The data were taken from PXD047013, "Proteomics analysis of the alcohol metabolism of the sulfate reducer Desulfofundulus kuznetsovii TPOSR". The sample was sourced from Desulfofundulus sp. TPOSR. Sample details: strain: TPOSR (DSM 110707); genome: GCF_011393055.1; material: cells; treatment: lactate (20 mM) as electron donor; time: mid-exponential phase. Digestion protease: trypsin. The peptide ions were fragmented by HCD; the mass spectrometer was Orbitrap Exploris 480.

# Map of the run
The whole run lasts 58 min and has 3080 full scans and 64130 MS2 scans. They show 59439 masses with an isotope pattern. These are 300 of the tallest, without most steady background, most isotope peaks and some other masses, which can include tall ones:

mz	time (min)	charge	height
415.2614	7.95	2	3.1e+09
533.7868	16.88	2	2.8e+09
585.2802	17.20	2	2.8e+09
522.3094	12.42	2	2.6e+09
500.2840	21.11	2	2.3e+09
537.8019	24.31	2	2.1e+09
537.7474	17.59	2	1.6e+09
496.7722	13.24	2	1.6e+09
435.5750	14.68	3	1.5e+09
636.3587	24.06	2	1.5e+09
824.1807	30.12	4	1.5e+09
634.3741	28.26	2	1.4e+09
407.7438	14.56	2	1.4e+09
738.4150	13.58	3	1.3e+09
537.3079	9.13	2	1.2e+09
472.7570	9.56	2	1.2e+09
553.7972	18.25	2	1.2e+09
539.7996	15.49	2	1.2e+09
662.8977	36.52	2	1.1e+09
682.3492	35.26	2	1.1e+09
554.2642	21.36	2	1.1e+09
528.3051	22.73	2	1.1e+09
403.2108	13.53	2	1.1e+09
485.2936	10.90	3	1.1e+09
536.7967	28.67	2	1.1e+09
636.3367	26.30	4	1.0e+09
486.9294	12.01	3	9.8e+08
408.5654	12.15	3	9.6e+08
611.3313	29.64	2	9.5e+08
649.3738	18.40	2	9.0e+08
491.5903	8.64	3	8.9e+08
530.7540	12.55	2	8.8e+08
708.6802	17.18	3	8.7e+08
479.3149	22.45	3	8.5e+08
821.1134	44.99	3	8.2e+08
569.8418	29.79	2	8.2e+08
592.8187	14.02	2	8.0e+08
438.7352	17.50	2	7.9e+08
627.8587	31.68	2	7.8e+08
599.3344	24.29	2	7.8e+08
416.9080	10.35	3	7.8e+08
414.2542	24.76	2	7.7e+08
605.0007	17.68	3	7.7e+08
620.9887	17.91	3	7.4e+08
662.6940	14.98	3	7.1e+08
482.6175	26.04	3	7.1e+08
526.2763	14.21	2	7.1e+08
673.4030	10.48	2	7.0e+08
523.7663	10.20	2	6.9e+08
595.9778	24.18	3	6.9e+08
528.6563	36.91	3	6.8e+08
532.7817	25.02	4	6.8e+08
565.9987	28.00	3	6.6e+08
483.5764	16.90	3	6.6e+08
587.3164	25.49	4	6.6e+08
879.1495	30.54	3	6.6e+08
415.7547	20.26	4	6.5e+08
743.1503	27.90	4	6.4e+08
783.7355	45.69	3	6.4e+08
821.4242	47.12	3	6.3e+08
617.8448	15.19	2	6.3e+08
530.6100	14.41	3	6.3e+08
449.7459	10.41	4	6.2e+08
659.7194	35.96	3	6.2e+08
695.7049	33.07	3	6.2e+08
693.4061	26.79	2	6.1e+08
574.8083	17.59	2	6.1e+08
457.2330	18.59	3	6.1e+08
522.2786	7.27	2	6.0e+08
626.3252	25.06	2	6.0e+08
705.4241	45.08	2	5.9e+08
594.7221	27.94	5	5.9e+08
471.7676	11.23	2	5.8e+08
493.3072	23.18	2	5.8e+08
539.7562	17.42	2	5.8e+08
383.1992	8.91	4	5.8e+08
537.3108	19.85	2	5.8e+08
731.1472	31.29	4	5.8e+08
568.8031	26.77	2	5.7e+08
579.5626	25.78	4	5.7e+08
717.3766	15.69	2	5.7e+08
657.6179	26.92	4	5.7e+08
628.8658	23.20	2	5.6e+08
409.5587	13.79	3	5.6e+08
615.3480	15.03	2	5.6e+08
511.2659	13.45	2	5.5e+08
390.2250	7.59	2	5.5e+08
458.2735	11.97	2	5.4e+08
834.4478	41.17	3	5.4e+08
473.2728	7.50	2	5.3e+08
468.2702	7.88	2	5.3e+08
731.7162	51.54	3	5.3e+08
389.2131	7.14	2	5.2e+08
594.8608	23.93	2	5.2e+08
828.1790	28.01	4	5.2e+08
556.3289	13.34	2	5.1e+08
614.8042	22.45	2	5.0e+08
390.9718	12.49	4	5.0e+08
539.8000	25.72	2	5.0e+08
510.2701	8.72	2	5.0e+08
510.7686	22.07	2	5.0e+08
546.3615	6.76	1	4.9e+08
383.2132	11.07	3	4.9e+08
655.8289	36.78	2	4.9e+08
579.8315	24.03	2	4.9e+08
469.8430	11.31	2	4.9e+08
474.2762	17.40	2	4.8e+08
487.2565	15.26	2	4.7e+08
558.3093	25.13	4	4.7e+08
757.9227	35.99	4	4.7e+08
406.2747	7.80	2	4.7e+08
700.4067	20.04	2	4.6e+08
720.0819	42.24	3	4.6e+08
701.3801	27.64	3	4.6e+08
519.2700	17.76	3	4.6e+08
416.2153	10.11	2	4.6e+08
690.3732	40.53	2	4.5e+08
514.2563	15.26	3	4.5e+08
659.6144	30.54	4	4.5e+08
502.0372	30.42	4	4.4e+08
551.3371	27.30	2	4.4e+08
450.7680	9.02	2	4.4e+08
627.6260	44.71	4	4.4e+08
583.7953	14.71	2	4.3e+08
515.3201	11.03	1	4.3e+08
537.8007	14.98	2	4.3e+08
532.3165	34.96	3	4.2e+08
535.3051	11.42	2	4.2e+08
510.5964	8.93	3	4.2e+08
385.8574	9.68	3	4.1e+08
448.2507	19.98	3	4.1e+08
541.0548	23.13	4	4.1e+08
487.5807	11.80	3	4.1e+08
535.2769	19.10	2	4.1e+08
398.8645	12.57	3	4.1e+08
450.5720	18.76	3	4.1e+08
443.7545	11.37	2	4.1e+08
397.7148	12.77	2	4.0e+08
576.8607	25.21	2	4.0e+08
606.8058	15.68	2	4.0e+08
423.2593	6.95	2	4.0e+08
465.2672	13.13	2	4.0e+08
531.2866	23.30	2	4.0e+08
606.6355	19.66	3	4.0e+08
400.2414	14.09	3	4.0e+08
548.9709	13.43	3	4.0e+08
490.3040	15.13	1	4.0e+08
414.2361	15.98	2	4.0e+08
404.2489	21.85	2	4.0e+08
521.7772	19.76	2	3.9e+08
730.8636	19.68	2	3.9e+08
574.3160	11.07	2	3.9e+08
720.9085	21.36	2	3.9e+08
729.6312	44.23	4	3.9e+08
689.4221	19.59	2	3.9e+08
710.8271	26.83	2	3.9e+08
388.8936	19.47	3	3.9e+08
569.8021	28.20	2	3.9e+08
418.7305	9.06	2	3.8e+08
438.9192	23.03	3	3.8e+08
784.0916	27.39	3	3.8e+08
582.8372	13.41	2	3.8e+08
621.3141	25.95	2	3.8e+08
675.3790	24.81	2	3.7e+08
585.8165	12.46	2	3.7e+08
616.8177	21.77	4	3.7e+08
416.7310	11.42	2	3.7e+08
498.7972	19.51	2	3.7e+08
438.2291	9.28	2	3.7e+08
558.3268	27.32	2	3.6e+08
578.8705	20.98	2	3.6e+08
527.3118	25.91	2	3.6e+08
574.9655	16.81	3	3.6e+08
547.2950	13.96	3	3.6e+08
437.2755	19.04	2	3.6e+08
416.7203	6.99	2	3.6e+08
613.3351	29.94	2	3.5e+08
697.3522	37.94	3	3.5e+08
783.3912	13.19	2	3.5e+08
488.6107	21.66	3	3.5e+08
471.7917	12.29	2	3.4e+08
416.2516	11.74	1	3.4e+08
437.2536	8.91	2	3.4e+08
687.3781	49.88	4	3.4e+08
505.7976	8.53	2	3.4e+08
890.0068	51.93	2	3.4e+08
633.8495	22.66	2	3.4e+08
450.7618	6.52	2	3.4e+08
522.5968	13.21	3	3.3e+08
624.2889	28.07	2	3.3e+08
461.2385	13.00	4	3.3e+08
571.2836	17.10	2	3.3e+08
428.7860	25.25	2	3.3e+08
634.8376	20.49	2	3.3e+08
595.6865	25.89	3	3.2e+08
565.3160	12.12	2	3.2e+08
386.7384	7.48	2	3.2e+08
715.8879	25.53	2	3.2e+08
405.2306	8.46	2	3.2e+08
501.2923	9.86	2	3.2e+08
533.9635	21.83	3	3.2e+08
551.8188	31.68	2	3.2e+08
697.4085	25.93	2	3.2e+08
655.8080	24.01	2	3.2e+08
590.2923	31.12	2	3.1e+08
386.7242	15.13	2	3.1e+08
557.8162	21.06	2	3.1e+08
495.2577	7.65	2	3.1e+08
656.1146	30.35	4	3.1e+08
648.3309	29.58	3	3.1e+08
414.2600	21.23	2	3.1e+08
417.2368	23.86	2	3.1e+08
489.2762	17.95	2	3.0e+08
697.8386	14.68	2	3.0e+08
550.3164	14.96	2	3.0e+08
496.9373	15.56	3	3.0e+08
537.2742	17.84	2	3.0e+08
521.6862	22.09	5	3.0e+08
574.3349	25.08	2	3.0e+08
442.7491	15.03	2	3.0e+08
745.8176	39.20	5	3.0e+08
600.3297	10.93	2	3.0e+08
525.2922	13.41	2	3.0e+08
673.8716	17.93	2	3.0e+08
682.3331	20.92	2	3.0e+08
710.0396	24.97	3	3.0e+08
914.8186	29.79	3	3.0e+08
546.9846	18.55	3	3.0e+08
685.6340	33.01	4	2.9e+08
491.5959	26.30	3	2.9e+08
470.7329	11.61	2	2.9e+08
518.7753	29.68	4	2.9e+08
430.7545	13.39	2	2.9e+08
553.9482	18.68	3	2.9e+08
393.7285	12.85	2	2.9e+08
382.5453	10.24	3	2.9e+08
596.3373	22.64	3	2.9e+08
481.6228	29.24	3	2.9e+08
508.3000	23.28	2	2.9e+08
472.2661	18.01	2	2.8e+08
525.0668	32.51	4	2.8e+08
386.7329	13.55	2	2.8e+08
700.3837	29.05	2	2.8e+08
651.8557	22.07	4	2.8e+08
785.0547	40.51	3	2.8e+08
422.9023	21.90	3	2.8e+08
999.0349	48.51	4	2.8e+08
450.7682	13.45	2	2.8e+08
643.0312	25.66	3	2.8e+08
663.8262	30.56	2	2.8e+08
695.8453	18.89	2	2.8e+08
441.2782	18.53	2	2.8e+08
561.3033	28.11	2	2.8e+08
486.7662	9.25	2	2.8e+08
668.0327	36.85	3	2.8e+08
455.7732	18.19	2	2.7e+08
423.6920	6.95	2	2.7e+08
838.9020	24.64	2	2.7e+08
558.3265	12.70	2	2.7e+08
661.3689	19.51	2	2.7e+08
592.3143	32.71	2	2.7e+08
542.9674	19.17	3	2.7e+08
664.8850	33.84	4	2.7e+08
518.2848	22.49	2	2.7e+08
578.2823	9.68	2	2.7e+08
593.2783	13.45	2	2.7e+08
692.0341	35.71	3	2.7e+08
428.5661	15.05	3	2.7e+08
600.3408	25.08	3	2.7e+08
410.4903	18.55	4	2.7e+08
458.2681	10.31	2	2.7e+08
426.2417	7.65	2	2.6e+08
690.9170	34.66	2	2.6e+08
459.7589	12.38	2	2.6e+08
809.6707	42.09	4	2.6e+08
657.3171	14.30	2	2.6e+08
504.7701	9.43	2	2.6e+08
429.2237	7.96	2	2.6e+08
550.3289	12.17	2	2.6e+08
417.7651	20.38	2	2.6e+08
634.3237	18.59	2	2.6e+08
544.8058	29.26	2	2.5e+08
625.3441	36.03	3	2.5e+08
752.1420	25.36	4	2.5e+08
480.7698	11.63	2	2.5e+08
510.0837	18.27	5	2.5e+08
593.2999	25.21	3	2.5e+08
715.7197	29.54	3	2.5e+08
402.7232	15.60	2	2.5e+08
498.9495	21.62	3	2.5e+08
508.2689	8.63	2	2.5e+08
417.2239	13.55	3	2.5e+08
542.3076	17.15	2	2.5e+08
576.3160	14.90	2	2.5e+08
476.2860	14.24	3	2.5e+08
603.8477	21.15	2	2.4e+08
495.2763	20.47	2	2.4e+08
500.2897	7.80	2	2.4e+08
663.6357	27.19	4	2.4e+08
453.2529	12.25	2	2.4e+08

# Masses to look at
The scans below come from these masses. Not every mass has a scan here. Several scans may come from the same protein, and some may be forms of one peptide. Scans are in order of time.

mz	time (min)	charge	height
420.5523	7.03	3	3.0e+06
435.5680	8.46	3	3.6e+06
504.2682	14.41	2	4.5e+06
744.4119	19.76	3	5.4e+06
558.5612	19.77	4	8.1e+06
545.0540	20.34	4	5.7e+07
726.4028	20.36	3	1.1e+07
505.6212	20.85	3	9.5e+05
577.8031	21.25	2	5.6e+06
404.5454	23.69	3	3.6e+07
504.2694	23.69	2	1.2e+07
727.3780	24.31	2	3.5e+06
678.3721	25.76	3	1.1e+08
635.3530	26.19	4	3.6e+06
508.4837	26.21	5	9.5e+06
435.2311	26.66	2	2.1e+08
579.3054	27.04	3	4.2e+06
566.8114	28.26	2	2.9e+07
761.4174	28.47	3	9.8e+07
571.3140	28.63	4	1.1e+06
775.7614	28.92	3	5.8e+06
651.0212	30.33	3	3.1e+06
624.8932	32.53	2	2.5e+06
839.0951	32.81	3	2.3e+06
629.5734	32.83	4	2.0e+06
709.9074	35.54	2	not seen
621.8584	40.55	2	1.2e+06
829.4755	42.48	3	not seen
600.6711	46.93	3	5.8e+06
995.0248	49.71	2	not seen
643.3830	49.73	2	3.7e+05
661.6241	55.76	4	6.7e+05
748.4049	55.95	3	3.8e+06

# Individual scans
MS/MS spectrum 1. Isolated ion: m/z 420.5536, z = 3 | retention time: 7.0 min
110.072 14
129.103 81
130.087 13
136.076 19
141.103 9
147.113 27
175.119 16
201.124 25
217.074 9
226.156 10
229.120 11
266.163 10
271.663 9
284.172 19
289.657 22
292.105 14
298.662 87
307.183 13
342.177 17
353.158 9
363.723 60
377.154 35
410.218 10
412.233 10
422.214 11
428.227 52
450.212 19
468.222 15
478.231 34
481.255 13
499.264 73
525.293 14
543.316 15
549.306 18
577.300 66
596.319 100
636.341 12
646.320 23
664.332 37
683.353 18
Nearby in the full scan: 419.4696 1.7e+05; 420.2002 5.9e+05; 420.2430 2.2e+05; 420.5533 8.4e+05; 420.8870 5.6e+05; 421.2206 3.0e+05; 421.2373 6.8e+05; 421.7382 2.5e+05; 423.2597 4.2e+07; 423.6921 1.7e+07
Likeliest peptide: no peptide assigned

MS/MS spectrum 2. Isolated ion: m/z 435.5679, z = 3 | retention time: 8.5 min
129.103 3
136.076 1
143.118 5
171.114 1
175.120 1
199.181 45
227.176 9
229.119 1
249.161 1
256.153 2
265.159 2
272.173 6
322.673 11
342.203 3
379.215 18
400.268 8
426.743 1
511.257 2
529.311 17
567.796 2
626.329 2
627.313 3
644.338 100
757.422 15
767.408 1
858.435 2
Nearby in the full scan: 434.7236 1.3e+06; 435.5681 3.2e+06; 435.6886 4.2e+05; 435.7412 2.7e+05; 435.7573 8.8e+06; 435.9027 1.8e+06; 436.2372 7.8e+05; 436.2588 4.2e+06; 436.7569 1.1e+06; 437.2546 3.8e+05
Likeliest peptide: AVIYTEKESHK, probability 0.75; alternatively ELVYDVGSGIPR, probability 0.05
More than one peptide fits the precursor and some of the fragments.
Fragment annotation for the first candidate: y1-H2O 129.103 | imm Y 136.076 | a2 143.118 | b2 171.114 | b9^2 511.257 | y9^2 567.796 | y7 858.435
Apparently also in the isolation window: LIDEKPR [z=2] - y1 175.120 | b2 227.176 | y2 272.173 | b3 342.203 | y3 400.268 | y4 529.311 | y5 644.338 | y6 757.422

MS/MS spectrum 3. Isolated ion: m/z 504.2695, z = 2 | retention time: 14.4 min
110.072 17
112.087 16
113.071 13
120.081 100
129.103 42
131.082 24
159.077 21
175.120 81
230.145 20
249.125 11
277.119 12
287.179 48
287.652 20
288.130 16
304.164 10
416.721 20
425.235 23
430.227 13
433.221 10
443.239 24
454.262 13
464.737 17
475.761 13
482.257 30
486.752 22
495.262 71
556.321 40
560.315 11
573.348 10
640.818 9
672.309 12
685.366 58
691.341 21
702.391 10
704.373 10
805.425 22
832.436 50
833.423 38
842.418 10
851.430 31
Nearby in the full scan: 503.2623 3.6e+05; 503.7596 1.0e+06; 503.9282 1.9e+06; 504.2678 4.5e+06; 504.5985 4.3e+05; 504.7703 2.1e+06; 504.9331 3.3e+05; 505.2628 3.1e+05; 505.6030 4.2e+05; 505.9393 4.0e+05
Likeliest peptide: GTFEIRER, probability 0.99
Fragment annotation: imm R-NH3 112.087 | imm F 120.081 | a2 131.082 | b2 159.077 | y1 175.120 | TF internal 249.125 | FE internal 277.119 | y4^2 287.179 | b3-H2O 288.130 | y2 304.164 | y6-NH3^2 416.721 | y6^2 425.235 | y3-NH3 443.239 | y7^2 475.761 | precursor-H2O^2 495.262 | y4-NH3 556.321 | y4 573.348 | y5-NH3 685.366 | y5 702.391 | b6 704.373 | a7 805.425 | y6-NH3 832.436 | b7 833.423

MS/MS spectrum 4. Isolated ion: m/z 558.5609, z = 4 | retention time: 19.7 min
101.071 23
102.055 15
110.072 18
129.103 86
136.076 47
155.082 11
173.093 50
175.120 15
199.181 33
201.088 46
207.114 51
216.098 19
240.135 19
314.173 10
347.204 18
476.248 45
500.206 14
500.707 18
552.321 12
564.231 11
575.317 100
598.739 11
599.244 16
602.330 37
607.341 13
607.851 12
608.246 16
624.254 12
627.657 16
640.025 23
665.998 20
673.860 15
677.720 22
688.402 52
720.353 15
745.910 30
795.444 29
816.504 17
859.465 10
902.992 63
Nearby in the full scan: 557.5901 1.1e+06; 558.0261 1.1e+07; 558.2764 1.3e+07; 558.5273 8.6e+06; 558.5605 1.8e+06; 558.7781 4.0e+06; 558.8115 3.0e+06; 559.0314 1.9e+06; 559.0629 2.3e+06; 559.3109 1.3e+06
Likeliest peptide: AELISQVAEKTELTKKDAEK, probability 0.90
Fragment annotation: imm Q 101.071 | imm E 102.055 | y1-H2O 129.103 | a2 173.093 | b2 201.088 | b3 314.173 | y16^3 602.330 | y17^3 640.025 | y18^3 677.720 | y13^2 745.910 | y14^2 795.444 | y16^2 902.992
Apparently also in the isolation window: AYDHHM[Oxidation]LDQSAQKIVETAR [z=4] - y1 175.120 | y3 347.204 | y4 476.248 | y5 575.317 | b5 624.254 | y6 688.402 | y7 816.504

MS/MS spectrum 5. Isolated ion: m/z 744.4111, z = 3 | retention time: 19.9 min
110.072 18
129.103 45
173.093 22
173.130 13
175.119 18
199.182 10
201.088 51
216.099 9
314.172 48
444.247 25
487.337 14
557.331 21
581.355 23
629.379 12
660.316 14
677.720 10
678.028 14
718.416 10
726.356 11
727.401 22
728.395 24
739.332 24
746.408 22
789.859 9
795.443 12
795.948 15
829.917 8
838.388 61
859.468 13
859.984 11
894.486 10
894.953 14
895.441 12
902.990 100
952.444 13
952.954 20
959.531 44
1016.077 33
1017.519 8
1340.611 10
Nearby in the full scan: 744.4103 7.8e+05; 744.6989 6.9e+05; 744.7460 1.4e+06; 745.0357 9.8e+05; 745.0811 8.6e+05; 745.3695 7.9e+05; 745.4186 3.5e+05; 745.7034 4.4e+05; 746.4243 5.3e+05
The same neutral mass as scan 4, at another charge and at about the same time. The peaks in common include scan 4's b2, b3, y14^2, y16^2 and y18^3.
Likeliest peptide: AELISQVAEKTELTKKDAEK, probability 0.90
Fragment annotation: y1-H2O 129.103 | a2 173.093 | b2 201.088 | b3 314.172 | y18^3 677.720 | y6 718.416 | y14^2 795.443 | y14^2 iso1 795.948 | y15^2 859.468 | y16^2 902.990 | y17^2 959.531 | y18^2 1016.077

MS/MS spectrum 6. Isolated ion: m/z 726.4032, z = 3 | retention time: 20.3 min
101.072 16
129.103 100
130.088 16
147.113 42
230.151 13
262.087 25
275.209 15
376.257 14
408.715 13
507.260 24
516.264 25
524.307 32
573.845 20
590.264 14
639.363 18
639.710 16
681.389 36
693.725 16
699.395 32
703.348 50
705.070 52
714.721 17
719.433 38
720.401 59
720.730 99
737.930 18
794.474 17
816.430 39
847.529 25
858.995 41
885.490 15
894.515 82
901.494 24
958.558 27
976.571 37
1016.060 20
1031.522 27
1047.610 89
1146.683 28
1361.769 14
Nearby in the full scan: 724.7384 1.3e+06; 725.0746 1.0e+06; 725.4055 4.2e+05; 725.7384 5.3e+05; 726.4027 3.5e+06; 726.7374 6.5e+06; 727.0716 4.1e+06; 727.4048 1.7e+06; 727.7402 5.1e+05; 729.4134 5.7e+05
Likeliest peptide: M[Oxidation]NKAELISQVAEKTELTKK, probability 0.99
Fragment annotation: imm Q 101.072 | y1-H2O 129.103 | y1-NH3 130.088 | y1 147.113 | KT internal 230.151 | b2 262.087 | y2 275.209 | y3 376.257 | b7^2 408.715 | b9-H2O^2 507.260 | b9^2 516.264 | y9^2 524.307 | y10^2 573.845 | b5 590.264 | y12^2 681.389 | b6 703.348 | precursor-CH4SO^3 705.070 | y6 719.433 | precursor-H2O^3 720.401 | precursor-NH3^3 720.730 | y13^2 737.930 | y14^2 794.474 | b7 816.430 | y7 847.529 | y15^2 858.995 | y16^2 894.515 | y17^2 958.558 | y8 976.571 | b9 1031.522 | y9 1047.610 | y10 1146.683 | y12 1361.769

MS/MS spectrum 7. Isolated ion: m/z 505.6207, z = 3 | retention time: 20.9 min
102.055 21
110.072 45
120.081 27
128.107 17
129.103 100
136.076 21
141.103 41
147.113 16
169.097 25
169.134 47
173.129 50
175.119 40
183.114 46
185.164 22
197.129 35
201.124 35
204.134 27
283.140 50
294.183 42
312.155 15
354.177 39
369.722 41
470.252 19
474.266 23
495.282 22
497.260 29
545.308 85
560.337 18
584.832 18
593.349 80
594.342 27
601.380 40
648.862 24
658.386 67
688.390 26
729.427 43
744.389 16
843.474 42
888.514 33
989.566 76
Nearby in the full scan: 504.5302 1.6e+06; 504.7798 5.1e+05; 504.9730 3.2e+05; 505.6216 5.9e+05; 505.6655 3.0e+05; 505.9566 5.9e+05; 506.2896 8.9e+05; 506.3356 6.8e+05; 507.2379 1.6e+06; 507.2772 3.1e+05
Likeliest peptide: no confident match

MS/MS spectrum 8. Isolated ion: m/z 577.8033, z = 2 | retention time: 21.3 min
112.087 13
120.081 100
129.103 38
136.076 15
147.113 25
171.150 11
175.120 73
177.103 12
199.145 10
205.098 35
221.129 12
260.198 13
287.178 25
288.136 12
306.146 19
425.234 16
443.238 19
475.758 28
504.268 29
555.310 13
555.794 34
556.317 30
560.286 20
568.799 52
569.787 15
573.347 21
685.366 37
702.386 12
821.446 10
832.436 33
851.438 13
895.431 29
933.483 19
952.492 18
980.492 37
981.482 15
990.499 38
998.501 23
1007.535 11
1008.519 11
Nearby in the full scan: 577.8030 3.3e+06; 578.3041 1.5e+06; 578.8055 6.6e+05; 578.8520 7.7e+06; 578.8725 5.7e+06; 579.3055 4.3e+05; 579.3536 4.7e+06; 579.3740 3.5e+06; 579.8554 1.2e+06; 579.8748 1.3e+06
Against scan 3, this peptide measures about 147.07 Da heavier. Shared peaks include that scan's y1, y4, y4^2, y5, y6^2 and y7^2. Moved by the same mass: scan 3's b2 to 306.146 (b3 here), b6 to 851.438 (b7 here), b7 to 980.492 (b8 here).
Likeliest peptide: FGTFEIRER, probability 0.99
Fragment annotation: imm R-NH3 112.087 | imm F 120.081 | y1 175.120 | a2 177.103 | b2 205.098 | y4^2 287.178 | b3-H2O 288.136 | b3 306.146 | y6^2 425.234 | y3-NH3 443.238 | y7^2 475.758 | y8^2 504.268 | y4-NH3 556.317 | precursor-H2O^2 568.799 | y4 573.347 | y5-NH3 685.366 | y5 702.386 | y6-NH3 832.436 | b7 851.438 | y7-NH3 933.483 | a8 952.492 | b8 980.492 | y8-NH3 990.499 | y8 1007.535

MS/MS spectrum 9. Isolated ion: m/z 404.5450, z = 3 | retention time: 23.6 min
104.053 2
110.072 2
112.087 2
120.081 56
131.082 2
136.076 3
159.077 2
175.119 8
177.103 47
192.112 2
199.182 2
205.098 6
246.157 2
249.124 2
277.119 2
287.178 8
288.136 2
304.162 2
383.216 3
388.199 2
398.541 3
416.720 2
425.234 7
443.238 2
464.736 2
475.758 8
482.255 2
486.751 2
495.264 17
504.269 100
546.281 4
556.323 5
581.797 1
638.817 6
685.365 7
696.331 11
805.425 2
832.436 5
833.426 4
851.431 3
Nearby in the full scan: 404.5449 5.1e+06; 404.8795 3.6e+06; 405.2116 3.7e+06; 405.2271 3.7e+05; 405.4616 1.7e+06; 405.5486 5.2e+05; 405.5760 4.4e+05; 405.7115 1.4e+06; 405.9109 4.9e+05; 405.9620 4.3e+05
Against scan 8, this peptide measures about 57.02 Da heavier. Recurring here: that scan's y1, y4^2, y6^2, y7^2 and y8^2.
Likeliest peptide: GFGTFEIRER, probability 0.99
Fragment annotation: imm R-NH3 112.087 | imm F 120.081 | GT-CO internal 131.082 | GT internal 159.077 | y1 175.119 | a2 177.103 | b2 205.098 | TF internal 249.124 | FE internal 277.119 | y4^2 287.178 | y2 304.162 | precursor-H2O^3 398.541 | y6-NH3^2 416.720 | y6^2 425.234 | y3-NH3 443.238 | y7^2 475.758 | y8-H2O^2 495.264 | y8^2 504.269 | y4-NH3 556.323 | y5-NH3 685.365 | y6-NH3 832.436

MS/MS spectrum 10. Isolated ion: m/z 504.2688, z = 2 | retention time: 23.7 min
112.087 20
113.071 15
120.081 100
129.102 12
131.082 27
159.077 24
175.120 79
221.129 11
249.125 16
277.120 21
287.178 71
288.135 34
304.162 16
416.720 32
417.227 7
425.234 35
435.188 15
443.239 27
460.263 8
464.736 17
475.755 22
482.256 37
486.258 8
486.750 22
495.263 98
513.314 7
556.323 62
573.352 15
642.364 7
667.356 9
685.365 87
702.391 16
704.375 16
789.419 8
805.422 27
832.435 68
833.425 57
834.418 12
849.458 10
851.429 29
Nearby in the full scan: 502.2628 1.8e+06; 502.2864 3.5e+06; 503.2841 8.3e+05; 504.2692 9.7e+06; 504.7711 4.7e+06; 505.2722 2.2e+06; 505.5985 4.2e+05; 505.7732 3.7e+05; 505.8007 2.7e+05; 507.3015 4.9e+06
Same precursor as scan 3, but 9 min later. The peaks in common include that scan's b7, y1, y2, y4, y4^2, y5, y6^2 and y7^2.
Likeliest peptide: GTFEIRER, probability 0.99
Fragment annotation: imm R-NH3 112.087 | imm F 120.081 | a2 131.082 | b2 159.077 | y1 175.120 | TF-CO internal 221.129 | TF internal 249.125 | FE internal 277.120 | y4^2 287.178 | b3-H2O 288.135 | y2 304.162 | y6-NH3^2 416.720 | y6^2 425.234 | b4 435.188 | y3-NH3 443.239 | y3 460.263 | y7^2 475.755 | precursor-H2O^2 495.263 | y4-NH3 556.323 | y4 573.352 | y5-NH3 685.365 | y5 702.391 | b6 704.375 | a7 805.422 | y6-NH3 832.435 | b7 833.425 | y6 849.458

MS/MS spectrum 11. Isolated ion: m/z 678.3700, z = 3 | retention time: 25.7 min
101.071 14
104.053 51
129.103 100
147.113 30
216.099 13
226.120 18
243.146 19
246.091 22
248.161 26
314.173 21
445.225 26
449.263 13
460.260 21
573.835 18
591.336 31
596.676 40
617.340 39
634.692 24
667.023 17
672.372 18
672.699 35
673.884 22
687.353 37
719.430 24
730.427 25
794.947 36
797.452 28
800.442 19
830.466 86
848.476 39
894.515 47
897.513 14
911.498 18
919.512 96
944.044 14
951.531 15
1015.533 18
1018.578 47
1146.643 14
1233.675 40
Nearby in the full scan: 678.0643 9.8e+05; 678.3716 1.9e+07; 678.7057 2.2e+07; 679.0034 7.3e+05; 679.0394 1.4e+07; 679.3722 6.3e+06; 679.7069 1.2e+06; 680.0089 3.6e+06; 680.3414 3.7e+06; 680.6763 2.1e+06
Likeliest peptide: MNKAELISQVAEKTELTK, probability 0.99
Fragment annotation: imm Q 101.071 | imm M 104.053 | y1-H2O 129.103 | y1 147.113 | SQ internal 216.099 | NK internal 243.146 | b2 246.091 | y2 248.161 | AEL internal 314.173 | b4 445.225 | y8^2 460.260 | y5 591.336 | y16^3 596.676 | y11^2 617.340 | y17^3 634.692 | precursor-H2O^3 672.372 | precursor-NH3^3 672.699 | y12^2 673.884 | b6 687.353 | y6 719.430 | y13^2 730.427 | y14^2 794.947 | b7 800.442 | y15^2 830.466 | y7 848.476 | y16^2 894.515 | y8 919.512 | y17^2 951.531 | b9 1015.533 | y9 1018.578 | y10 1146.643 | y11 1233.675

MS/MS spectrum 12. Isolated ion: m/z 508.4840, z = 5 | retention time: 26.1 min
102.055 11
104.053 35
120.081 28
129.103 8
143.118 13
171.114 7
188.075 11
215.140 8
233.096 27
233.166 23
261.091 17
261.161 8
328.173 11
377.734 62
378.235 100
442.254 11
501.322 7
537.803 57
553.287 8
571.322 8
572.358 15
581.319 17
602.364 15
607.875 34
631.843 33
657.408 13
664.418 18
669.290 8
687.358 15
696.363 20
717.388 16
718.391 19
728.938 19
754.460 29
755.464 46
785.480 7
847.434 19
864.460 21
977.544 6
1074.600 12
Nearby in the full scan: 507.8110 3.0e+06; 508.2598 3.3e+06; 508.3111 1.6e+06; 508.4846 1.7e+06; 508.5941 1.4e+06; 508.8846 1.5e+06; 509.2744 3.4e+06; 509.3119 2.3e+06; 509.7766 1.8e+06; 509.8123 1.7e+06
Likeliest peptide: GRNPQTGEEIEIAAARVPVFKAGK, probability 0.90
Fragment annotation: imm E 102.055 | imm F 120.081 | y1-H2O 129.103 | b3 328.173 | y9^2 501.322 | b5 553.287 | y11^2 572.358 | y12^2 607.875 | y13^2 664.418 | y14^2 728.938 | y15^2 785.480 | b16^2 847.434
Apparently also in the isolation window: METSPLFDGIREK [z=3] - b2 261.091 | y5 602.364 | y6 717.388 | y7 864.460 | y8 977.544 | y9 1074.600

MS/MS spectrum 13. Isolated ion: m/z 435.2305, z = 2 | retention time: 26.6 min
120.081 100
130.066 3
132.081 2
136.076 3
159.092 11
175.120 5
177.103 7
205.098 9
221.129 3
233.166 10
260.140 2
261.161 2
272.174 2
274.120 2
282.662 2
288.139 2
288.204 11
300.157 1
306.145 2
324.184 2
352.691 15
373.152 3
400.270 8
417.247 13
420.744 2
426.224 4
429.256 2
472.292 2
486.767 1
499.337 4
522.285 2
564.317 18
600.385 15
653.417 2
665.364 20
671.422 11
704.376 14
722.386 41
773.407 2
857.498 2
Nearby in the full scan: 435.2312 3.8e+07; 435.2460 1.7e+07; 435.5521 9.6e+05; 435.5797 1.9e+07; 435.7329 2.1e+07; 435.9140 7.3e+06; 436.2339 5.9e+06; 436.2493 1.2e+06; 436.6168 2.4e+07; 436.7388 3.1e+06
Against scan 8, the neutral mass is about 285.15 Da lighter. Shared peaks include that scan's b2, b3 and y1. Shifted by that mass, divided by the ion's charge: that scan's y4 to 288.204 (y2 here), y5 to 417.247 (y3 here), y6^2 to 282.662 (y4^2 here), y8 to 722.386 (y6 here).
Likeliest peptide: FGTFEIR, probability 0.99
Fragment annotation: imm F 120.081 | y1 175.120 | a2 177.103 | b2 205.098 | y4^2 282.662 | y2 288.204 | b3 306.145 | y5-H2O^2 324.184 | y6-H2O^2 352.691 | y3 417.247 | precursor-H2O^2 426.224 | y4 564.317 | y5 665.364 | y6-H2O 704.376 | y6 722.386

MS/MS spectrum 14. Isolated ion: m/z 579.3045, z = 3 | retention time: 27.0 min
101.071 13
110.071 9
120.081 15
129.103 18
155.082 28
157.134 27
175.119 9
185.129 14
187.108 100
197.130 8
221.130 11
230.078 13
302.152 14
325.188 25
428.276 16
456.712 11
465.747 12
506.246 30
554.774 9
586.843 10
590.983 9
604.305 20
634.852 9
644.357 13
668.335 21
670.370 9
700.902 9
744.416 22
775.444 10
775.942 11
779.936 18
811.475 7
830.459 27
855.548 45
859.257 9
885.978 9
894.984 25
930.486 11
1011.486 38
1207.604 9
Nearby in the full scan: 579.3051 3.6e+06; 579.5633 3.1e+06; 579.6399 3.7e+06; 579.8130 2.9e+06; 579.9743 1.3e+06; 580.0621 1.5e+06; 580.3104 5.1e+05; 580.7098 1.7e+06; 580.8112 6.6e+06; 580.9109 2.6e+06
Likeliest peptide: TFHNAFHGVPVQITPA, probability 0.90
Fragment annotation: imm Q 101.071 | imm H 110.071 | imm F 120.081 | y2 187.108 | a2 221.130 | PVQ internal 325.188 | b8^2 456.712 | b9^2 506.246 | b10^2 554.774 | b11^2 604.305 | b12^2 668.335 | b9 1011.486 | b11 1207.604

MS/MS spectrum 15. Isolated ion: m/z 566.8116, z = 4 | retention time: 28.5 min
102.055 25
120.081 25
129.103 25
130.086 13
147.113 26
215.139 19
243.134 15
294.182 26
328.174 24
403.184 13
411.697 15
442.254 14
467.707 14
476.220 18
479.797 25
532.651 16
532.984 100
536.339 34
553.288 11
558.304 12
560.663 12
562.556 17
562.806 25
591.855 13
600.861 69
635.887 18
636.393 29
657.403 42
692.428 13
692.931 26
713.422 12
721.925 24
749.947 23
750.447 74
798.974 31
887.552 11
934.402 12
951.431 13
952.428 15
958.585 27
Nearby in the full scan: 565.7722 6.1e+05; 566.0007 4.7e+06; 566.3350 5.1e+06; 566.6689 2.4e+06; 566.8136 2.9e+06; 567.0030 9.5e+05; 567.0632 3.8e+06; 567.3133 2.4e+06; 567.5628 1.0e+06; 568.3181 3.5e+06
Likeliest peptide: GRNPQT[Dehydrated]GEEIEIAAARVPVFK, probability 0.55; alternatively GRNPQTGE[Dehydrated]EIEIAAARVPVFK, probability 0.30
The fragments leave the site open.
Fragment annotation for the first candidate: imm E 102.055 | imm F 120.081 | y1-H2O 129.103 | y1-NH3 130.086 | y1 147.113 | EI-CO internal 215.139 | EI internal 243.134 | y2 294.182 | b3 328.174 | b8-NH3^2 403.184 | b8^2 411.697 | b9-NH3^2 467.707 | b9^2 476.220 | y9^2 479.797 | y10^2 536.339 | b5 553.288 | precursor-NH3^4 562.556 | precursor-NH3^4 iso1 562.806 | y11-H2O^2 591.855 | y11^2 600.861 | y12^2 657.403 | y13^2 721.925 | y8 887.552 | b9-NH3 934.402 | b9 951.431 | b9 iso1 952.428 | y9 958.585

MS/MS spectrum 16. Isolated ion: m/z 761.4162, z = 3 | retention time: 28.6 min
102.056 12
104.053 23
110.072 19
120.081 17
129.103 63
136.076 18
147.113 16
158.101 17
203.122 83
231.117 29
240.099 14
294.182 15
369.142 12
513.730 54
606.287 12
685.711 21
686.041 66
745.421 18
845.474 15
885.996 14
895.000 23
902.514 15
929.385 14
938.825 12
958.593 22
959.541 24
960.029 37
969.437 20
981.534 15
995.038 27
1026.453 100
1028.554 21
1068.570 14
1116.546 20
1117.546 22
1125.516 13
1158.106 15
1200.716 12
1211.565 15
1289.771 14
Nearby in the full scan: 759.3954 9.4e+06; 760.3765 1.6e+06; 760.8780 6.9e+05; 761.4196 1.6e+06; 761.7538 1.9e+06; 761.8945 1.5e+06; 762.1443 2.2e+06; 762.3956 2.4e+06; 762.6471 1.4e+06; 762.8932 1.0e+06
Likeliest peptide: GRNPQTGEEIEIAAARVPVFK, probability 0.90
Fragment annotation: imm E 102.056 | imm F 120.081 | y1-H2O 129.103 | y1 147.113 | y2 294.182 | b11^2 606.287 | y9 958.593 | b9 969.437 | b19^2 995.038 | b20^2 1068.570 | y11 1200.716 | b11 1211.565

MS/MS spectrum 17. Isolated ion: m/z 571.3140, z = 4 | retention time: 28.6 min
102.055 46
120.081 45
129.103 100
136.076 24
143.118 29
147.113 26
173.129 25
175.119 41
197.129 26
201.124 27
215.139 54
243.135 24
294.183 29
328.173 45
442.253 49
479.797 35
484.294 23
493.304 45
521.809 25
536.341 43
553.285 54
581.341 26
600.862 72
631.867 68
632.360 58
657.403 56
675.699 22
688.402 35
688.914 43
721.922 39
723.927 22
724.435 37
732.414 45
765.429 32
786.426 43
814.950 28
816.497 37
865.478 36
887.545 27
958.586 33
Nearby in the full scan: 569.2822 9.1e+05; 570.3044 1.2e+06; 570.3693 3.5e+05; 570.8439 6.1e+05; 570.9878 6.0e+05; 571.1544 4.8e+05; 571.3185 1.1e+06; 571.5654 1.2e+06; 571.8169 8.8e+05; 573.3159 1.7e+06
Same neutral mass as scan 16, in a different charge state and at about the same time. Shared peaks include that scan's y1, y2 and y9.
Likeliest peptide: GRNPQTGEEIEIAAARVPVFK, probability 0.99
Fragment annotation: imm E 102.055 | imm F 120.081 | y1-H2O 129.103 | y1 147.113 | y3^2 197.129 | EI-CO internal 215.139 | EI internal 243.135 | y2 294.183 | b3 328.173 | y9^2 479.797 | y10^2 536.341 | b5 553.285 | y11^2 600.862 | y12^2 657.403 | y13^2 721.922 | y15^2 814.950 | y16^2 865.478 | y8 887.545 | y9 958.586

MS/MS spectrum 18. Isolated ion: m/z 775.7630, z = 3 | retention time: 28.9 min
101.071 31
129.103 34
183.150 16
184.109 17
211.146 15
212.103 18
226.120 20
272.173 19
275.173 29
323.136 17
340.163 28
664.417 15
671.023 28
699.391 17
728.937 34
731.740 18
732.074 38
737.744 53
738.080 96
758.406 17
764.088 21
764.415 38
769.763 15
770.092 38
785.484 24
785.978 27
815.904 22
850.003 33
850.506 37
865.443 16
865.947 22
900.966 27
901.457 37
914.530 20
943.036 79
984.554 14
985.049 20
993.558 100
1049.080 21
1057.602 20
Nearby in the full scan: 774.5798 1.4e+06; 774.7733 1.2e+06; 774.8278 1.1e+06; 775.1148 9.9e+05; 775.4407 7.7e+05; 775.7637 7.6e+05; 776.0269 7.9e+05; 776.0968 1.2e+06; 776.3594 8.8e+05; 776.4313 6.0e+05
Compared with scan 12, this peptide measures about 213.12 Da lighter. The peaks in common include scan 12's y13^2, y14^2 and y15^2. Shifted by that mass: that scan's b5 to 340.163 (b3 here).
Likeliest peptide: NPQTGEEIEIAAARVPVFKAGK, probability 0.90
Fragment annotation: imm Q 101.071 | y1-H2O 129.103 | a2 184.109 | b2 212.103 | PQ internal 226.120 | y3 275.173 | b3-NH3 323.136 | b3 340.163 | y13^2 664.417 | y14^2 728.937 | y21^3 737.744 | y21^3 iso1 738.080 | precursor-H2O^3 769.763 | precursor-NH3^3 770.092 | y15^2 785.484 | y16^2 850.003 | y16^2 iso1 850.506 | y17^2 914.530 | y18^2 943.036 | y19-H2O^2 984.554 | y19-NH3^2 985.049 | y19^2 993.558 | y20-NH3^2 1049.080 | y20^2 1057.602

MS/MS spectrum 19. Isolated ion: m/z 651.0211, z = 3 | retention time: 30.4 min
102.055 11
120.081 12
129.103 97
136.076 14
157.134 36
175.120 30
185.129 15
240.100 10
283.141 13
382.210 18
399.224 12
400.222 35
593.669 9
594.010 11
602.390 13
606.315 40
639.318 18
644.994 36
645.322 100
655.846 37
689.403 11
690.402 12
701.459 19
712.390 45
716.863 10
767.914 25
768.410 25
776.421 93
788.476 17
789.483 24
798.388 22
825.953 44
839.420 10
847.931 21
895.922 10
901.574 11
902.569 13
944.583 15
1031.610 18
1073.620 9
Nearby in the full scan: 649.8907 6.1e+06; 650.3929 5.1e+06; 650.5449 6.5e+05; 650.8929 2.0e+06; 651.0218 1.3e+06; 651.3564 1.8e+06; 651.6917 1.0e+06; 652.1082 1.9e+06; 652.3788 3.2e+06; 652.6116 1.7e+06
Likeliest peptide: GDKVQLVGFGTFEIRER, probability 0.90
Fragment annotation: imm E 102.055 | imm F 120.081 | y1 175.120 | b3-H2O 283.141 | b4-H2O 382.210 | b8^2 399.224 | b4 400.222 | y15^3 593.669 | y10^2 606.315 | y11^2 655.846 | y12^2 712.390 | y13-NH3^2 767.914 | y13-NH3^2 iso1 768.410 | y13^2 776.421 | y14^2 825.953

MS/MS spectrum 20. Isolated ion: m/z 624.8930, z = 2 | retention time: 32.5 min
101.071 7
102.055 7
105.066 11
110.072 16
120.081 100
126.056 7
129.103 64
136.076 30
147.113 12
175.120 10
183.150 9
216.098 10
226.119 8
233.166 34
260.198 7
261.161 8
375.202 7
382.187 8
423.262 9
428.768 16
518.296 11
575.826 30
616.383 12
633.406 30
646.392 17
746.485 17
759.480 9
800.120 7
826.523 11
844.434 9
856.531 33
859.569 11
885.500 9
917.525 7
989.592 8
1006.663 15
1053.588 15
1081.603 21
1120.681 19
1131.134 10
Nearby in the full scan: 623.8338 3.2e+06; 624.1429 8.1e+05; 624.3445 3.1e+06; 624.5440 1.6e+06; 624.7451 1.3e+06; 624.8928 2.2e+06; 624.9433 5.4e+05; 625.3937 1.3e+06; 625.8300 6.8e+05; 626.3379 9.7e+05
Likeliest peptide: KNFILPIYLK, probability 0.99
Fragment annotation: imm F 120.081 | y1-H2O 129.103 | imm Y 136.076 | y1 147.113 | b2-NH3 226.119 | y2 260.198 | NFI internal 375.202 | y3 423.262 | b5 616.383 | y5 633.406 | y6 746.485 | b7 826.523 | y7 859.569 | b8 989.592 | y9 1120.681
Apparently also in the isolation window: FLSQPFHVAEQFTGRPGVYVPLKETIR [z=5] - y1 175.120 | b2 261.161 | y4 518.296 | y5 646.392 | y6 759.480 | y7 856.531

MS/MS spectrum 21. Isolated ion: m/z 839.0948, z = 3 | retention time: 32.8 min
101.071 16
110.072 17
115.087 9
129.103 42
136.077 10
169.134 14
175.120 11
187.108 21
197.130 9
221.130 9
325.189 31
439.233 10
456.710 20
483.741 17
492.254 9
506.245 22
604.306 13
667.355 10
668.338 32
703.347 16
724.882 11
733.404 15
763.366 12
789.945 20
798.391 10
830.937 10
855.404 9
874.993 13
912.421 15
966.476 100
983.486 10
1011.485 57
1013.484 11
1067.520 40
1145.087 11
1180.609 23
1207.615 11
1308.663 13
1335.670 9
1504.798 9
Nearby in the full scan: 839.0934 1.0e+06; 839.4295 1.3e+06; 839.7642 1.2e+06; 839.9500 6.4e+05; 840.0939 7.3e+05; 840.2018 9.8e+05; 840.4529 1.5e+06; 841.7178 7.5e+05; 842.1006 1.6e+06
Compared with scan 14, this peptide measures about 779.37 Da heavier. The peaks in common include that scan's b8^2, b9, b9^2, b11, b11^2 and b12^2. Shifted by that mass: scan 14's y2 to 966.476 (y8 here).
Likeliest peptide: TFHNAFHGVPVQITPAMLDTYR, probability 0.90
Fragment annotation: imm Q 101.071 | imm H 110.072 | imm Y 136.077 | VP-CO internal 169.134 | y1 175.120 | VP internal 197.130 | a2 221.130 | PVQ internal 325.189 | y3 439.233 | b8^2 456.710 | y8^2 483.741 | b9^2 506.245 | b11^2 604.306 | y5 667.355 | b12^2 668.338 | b13^2 724.882 | y6 798.391 | y15^2 830.937 | b7 855.404 | b8 912.421 | y8 966.476 | a9 983.486 | b9 1011.485 | y9 1067.520 | y10 1180.609 | b11 1207.615 | y11 1308.663 | b12 1335.670 | y13 1504.798

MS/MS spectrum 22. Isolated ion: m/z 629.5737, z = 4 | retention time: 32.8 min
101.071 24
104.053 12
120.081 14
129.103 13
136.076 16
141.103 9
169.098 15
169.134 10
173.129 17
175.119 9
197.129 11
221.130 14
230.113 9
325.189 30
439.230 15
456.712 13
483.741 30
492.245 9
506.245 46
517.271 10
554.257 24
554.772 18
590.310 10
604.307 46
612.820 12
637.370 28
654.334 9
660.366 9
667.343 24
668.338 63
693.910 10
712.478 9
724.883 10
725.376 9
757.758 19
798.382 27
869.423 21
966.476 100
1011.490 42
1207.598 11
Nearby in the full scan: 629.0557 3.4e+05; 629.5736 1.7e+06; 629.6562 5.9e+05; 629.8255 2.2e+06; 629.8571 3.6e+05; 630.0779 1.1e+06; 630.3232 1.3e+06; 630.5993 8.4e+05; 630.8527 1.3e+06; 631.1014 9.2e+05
Same neutral mass as scan 21, at another charge and at about the same time. The peaks in common include scan 21's b12^2, b13^2, y1, y3, y5, y6, y8 and y8^2.
Likeliest peptide: TFHNAFHGVPVQITPAMLDTYR, probability 0.99
Fragment annotation: imm Q 101.071 | imm M 104.053 | imm F 120.081 | imm Y 136.076 | PA-CO internal 141.103 | PA internal 169.098 | VP-CO internal 169.134 | y1 175.119 | VP internal 197.129 | a2 221.130 | PVQ internal 325.189 | y3 439.230 | b8^2 456.712 | y8^2 483.741 | b9^2 506.245 | b14^3 517.271 | y4 554.257 | b10^2 554.772 | b11^2 604.307 | y5 667.343 | b12^2 668.338 | b13^2 724.883 | y6 798.382 | y7 869.423 | y8 966.476 | b9 1011.490 | b11 1207.598

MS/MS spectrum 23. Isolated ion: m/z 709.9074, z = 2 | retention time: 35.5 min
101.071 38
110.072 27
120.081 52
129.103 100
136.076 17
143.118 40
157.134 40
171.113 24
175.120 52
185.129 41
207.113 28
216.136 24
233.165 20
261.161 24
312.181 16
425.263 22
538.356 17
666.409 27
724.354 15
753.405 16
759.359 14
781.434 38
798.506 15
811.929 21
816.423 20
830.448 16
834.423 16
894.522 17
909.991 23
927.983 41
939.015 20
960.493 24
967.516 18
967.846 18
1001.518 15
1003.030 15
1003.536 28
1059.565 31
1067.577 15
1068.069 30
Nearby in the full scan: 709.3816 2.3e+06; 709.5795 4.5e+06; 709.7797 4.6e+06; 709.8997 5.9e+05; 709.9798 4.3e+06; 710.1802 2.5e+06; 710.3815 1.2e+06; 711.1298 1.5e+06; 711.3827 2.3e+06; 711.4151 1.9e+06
Likeliest peptide: not identified

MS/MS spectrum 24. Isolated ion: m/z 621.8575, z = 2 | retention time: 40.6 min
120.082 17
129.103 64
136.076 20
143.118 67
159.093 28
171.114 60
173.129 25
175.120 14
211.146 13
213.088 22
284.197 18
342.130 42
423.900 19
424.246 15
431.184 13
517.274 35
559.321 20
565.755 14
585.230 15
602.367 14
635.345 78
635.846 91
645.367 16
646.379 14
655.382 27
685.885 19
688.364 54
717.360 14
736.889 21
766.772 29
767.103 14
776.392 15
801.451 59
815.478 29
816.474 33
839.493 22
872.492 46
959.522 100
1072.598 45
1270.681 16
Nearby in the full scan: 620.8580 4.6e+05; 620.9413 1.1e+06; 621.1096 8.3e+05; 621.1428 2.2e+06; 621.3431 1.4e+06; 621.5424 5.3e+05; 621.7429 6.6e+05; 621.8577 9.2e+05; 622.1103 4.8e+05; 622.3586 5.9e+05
Likeliest peptide: AVLSAIEEALAR, probability 0.99
Fragment annotation: a2 143.118 | b2 171.114 | y1 175.120 | b3 284.197 | y5 559.321 | y6 688.364 | y7 801.451 | y8 872.492 | y9 959.522 | y10 1072.598

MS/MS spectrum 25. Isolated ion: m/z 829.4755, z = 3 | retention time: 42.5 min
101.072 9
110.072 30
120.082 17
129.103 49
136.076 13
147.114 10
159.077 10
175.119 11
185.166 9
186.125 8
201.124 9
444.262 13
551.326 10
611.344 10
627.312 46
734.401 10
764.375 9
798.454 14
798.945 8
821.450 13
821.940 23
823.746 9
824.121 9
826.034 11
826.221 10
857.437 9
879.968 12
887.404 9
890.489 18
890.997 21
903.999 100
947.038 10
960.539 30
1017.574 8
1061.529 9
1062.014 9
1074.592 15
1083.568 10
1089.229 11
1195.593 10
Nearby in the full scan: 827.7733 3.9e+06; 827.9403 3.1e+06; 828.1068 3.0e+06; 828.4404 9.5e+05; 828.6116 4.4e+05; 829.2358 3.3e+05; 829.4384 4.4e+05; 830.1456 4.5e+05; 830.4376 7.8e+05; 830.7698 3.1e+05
Likeliest peptide: unknown

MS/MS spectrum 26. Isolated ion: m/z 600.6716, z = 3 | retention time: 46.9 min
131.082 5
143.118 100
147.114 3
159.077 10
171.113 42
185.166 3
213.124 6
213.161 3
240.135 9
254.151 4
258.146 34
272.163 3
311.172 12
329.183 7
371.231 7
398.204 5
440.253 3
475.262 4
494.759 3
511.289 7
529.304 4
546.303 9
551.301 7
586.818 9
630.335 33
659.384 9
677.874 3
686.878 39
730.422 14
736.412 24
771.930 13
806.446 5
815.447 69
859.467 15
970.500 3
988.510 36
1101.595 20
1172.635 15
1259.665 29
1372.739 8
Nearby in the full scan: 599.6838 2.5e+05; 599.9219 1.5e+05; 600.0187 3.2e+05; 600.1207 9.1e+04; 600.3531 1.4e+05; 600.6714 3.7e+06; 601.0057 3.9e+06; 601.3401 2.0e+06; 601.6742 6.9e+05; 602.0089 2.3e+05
Likeliest peptide: AVSAVLSAIEEALARGDK, probability 0.99
Fragment annotation: SA-CO internal 131.082 | a2 143.118 | y1 147.114 | SA internal 159.077 | b2 171.113 | VL-CO internal 185.166 | VL internal 213.161 | b3-H2O 240.135 | LSA-H2O internal 254.151 | b3 258.146 | LSA internal 272.163 | b4-H2O 311.172 | b4 329.183 | SAVL internal 371.231 | y4 475.262 | y9^2 494.759 | y5 546.303 | y10^2 551.301 | y11^2 586.818 | y12^2 630.335 | y6 659.384 | y13-H2O^2 677.874 | y13^2 686.878 | y7 730.422 | y14^2 736.412 | y15^2 771.930 | y16-H2O^2 806.446 | y16^2 815.447 | y8 859.467 | y9-H2O 970.500 | y9 988.510 | y10 1101.595 | y11 1172.635 | y12 1259.665 | y13 1372.739

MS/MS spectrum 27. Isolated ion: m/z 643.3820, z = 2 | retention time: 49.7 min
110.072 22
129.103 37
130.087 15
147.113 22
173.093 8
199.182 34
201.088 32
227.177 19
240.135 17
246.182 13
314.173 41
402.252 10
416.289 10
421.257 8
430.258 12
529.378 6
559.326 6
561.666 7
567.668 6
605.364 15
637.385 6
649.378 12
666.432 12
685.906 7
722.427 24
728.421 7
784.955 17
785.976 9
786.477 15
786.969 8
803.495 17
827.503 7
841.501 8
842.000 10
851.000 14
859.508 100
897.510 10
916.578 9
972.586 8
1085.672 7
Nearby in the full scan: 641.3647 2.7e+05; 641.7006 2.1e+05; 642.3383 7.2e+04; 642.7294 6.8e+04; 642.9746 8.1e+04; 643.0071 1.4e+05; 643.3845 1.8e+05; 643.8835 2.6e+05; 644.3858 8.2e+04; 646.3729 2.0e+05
Likeliest peptide: AELLPLIDVFR, probability 0.99
Fragment annotation: a2 173.093 | b2 201.088 | b3 314.173 | y3 421.257 | y7^2 430.258 | y7-H2O 841.501 | y7 859.508 | y8 972.586 | y9 1085.672

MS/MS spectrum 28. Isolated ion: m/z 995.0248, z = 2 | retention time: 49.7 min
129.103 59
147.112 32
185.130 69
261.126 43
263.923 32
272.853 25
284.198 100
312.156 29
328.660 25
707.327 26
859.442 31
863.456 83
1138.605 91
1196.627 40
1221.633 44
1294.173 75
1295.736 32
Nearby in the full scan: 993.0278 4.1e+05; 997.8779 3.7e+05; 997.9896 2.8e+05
Likeliest peptide: no confident match

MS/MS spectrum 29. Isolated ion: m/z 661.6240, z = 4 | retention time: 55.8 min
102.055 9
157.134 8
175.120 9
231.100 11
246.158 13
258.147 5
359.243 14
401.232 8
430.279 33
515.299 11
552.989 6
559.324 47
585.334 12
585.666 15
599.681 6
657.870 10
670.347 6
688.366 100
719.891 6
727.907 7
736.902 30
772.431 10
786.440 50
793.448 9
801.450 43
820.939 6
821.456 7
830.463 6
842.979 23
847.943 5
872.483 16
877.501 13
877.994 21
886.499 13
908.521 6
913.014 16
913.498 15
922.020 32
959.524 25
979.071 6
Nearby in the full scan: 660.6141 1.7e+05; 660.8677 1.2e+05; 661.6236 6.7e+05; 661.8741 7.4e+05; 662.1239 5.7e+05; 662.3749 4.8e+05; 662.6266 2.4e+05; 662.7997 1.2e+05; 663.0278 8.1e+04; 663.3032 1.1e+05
Against scan 24, this peptide measures about 1400.77 Da heavier. Recurring here: scan 24's y1, y5, y6, y7, y8 and y9.
Likeliest peptide: TELTKKDAEKAVSAVLSAIEEALAR, probability 0.99
Fragment annotation: imm E 102.055 | y1 175.120 | b2 231.100 | y2 246.158 | EK internal 258.147 | y3 359.243 | y7^2 401.232 | y4 430.279 | y5 559.324 | b12^2 657.870 | y6-H2O 670.347 | y6 688.366 | b14-H2O^2 727.907 | b14^2 736.902 | b15^2 786.440 | y7 801.450 | b16^2 842.979 | y8 872.483 | b17-H2O^2 877.501 | b17-NH3^2 877.994 | b17^2 886.499 | b18-H2O^2 913.014 | b18-NH3^2 913.498 | b18^2 922.020 | y9 959.524

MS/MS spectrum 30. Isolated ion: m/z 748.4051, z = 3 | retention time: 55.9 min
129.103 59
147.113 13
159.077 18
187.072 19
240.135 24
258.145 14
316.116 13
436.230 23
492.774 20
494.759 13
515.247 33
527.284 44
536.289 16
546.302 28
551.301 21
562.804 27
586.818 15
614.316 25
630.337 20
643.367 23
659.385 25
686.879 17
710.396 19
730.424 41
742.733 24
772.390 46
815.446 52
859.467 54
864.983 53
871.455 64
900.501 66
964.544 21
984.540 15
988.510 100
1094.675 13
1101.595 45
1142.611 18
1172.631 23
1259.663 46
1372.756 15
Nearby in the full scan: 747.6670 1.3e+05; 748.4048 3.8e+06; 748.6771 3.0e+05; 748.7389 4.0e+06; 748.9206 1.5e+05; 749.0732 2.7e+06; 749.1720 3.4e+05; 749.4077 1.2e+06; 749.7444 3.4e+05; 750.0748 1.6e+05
Against scan 26, the neutral mass is about 443.20 Da heavier. Shared peaks include scan 26's y10^2, y11, y11^2, y12, y12^2, y13, y13^2 and y16^2. Shifted by that mass: that scan's b2 to 614.316 (b6 here), b4 to 772.390 (b8 here).
Likeliest peptide: DAEKAVSAVLSAIEEALARGDK, probability 0.99
Fragment annotation: y1-H2O 129.103 | y1 147.113 | a2 159.077 | b2 187.072 | EK-H2O internal 240.135 | EK internal 258.145 | b3 316.116 | b9^2 436.230 | b10^2 492.774 | y9^2 494.759 | b5 515.247 | b11-H2O^2 527.284 | b11^2 536.289 | y5 546.302 | y10^2 551.301 | b12-H2O^2 562.804 | y11^2 586.818 | b6 614.316 | y12^2 630.337 | y19^3 643.367 | y6 659.385 | y13^2 686.879 | y7 730.424 | precursor-NH3^3 742.733 | b8 772.390 | y16^2 815.446 | y8 859.467 | y17^2 864.983 | b9 871.455 | y18^2 900.501 | y19^2 964.544 | b10 984.540 | y9 988.510 | y10 1101.595 | b12 1142.611 | y11 1172.631 | y12 1259.663 | y13 1372.756

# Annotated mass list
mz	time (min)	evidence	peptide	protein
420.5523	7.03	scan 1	unlabelled	-
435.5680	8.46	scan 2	AVIYTEKESHK (uncertain)	era, if the peptide is right
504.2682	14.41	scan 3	GTFEIRER	DNA-binding protein HU-beta (A0A1M6DV52)
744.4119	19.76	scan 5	AELISQVAEKTELTKKDAEK	DNA-binding protein HU-beta (A0A1M6DV52)
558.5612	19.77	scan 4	AELISQVAEKTELTKKDAEK	DNA-binding protein HU-beta (A0A1M6DV52)
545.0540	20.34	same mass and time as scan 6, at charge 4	M[Oxidation]NKAELISQVAEKTELTKK	DNA-binding protein HU-beta (A0A1M6DV52)
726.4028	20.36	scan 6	M[Oxidation]NKAELISQVAEKTELTKK	DNA-binding protein HU-beta (A0A1M6DV52)
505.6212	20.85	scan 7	unlabelled	-
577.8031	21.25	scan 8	FGTFEIRER	DNA-binding protein HU-beta (A0A1M6DV52)
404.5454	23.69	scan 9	GFGTFEIRER	DNA-binding protein HU-beta (A0A1M6DV52)
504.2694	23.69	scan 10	GTFEIRER	DNA-binding protein HU-beta (A0A1M6DV52)
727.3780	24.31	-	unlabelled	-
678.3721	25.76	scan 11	MNKAELISQVAEKTELTK	DNA-binding protein HU-beta (A0A1M6DV52)
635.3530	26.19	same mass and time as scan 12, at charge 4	GRNPQTGEEIEIAAARVPVFKAGK	DNA-binding protein HU-beta (A0A1M6DV52)
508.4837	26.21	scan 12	GRNPQTGEEIEIAAARVPVFKAGK	DNA-binding protein HU-beta (A0A1M6DV52)
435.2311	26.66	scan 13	FGTFEIR	DNA-binding protein HU-beta (A0A1M6DV52)
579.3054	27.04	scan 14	TFHNAFHGVPVQITPA	Trehalose synthase (ADP-glucose) (A0A1M6AI09)
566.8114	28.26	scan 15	GRNPQT[Dehydrated]GEEIEIAAARVPVFK (site uncertain)	DNA-binding protein HU-beta (A0A1M6DV52)
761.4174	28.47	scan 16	GRNPQTGEEIEIAAARVPVFK	DNA-binding protein HU-beta (A0A1M6DV52)
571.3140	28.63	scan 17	GRNPQTGEEIEIAAARVPVFK	DNA-binding protein HU-beta (A0A1M6DV52)
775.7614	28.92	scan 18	NPQTGEEIEIAAARVPVFKAGK	DNA-binding protein HU-beta (A0A1M6DV52)
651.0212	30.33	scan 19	GDKVQLVGFGTFEIRER	DNA-binding protein HU-beta (A0A1M6DV52)
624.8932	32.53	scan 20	KNFILPIYLK	Trehalose synthase (ADP-glucose) (A0A1M6AI09)
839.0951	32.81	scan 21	TFHNAFHGVPVQITPAMLDTYR	Trehalose synthase (ADP-glucose) (A0A1M6AI09)
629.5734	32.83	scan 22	TFHNAFHGVPVQITPAMLDTYR	Trehalose synthase (ADP-glucose) (A0A1M6AI09)
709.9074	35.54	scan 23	unlabelled	-
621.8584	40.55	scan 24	AVLSAIEEALAR	DNA-binding protein HU-beta (A0A1M6DV52)
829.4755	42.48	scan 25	unlabelled	-
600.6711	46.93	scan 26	AVSAVLSAIEEALARGDK	DNA-binding protein HU-beta (A0A1M6DV52)
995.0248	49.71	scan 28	unlabelled	-
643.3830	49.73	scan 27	AELLPLIDVFR	era
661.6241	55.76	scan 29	TELTKKDAEKAVSAVLSAIEEALAR	DNA-binding protein HU-beta (A0A1M6DV52)
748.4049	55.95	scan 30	DAEKAVSAVLSAIEEALARGDK	DNA-binding protein HU-beta (A0A1M6DV52)

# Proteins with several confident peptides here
- Scans 3, 4, 5, 6, 8, 9, 10, 11, 12, 13, 15, 16, 17, 18, 19, 24, 26, 29 and 30: 15 peptides of DNA-binding protein HU-beta (SAMN02745219_01013, A0A1M6DV52, Desulfofundulus thermosubterraneus). These scans cover residues 1-55 and 60-83 of its 92 residues.
- Scans 14, 20, 21 and 22: 3 peptides of Trehalose synthase (ADP-glucose) (SAMN02745219_00154, A0A1M6AI09, Desulfofundulus thermosubterraneus). These scans cover residues 78-99 and 379-388 of its 402 residues.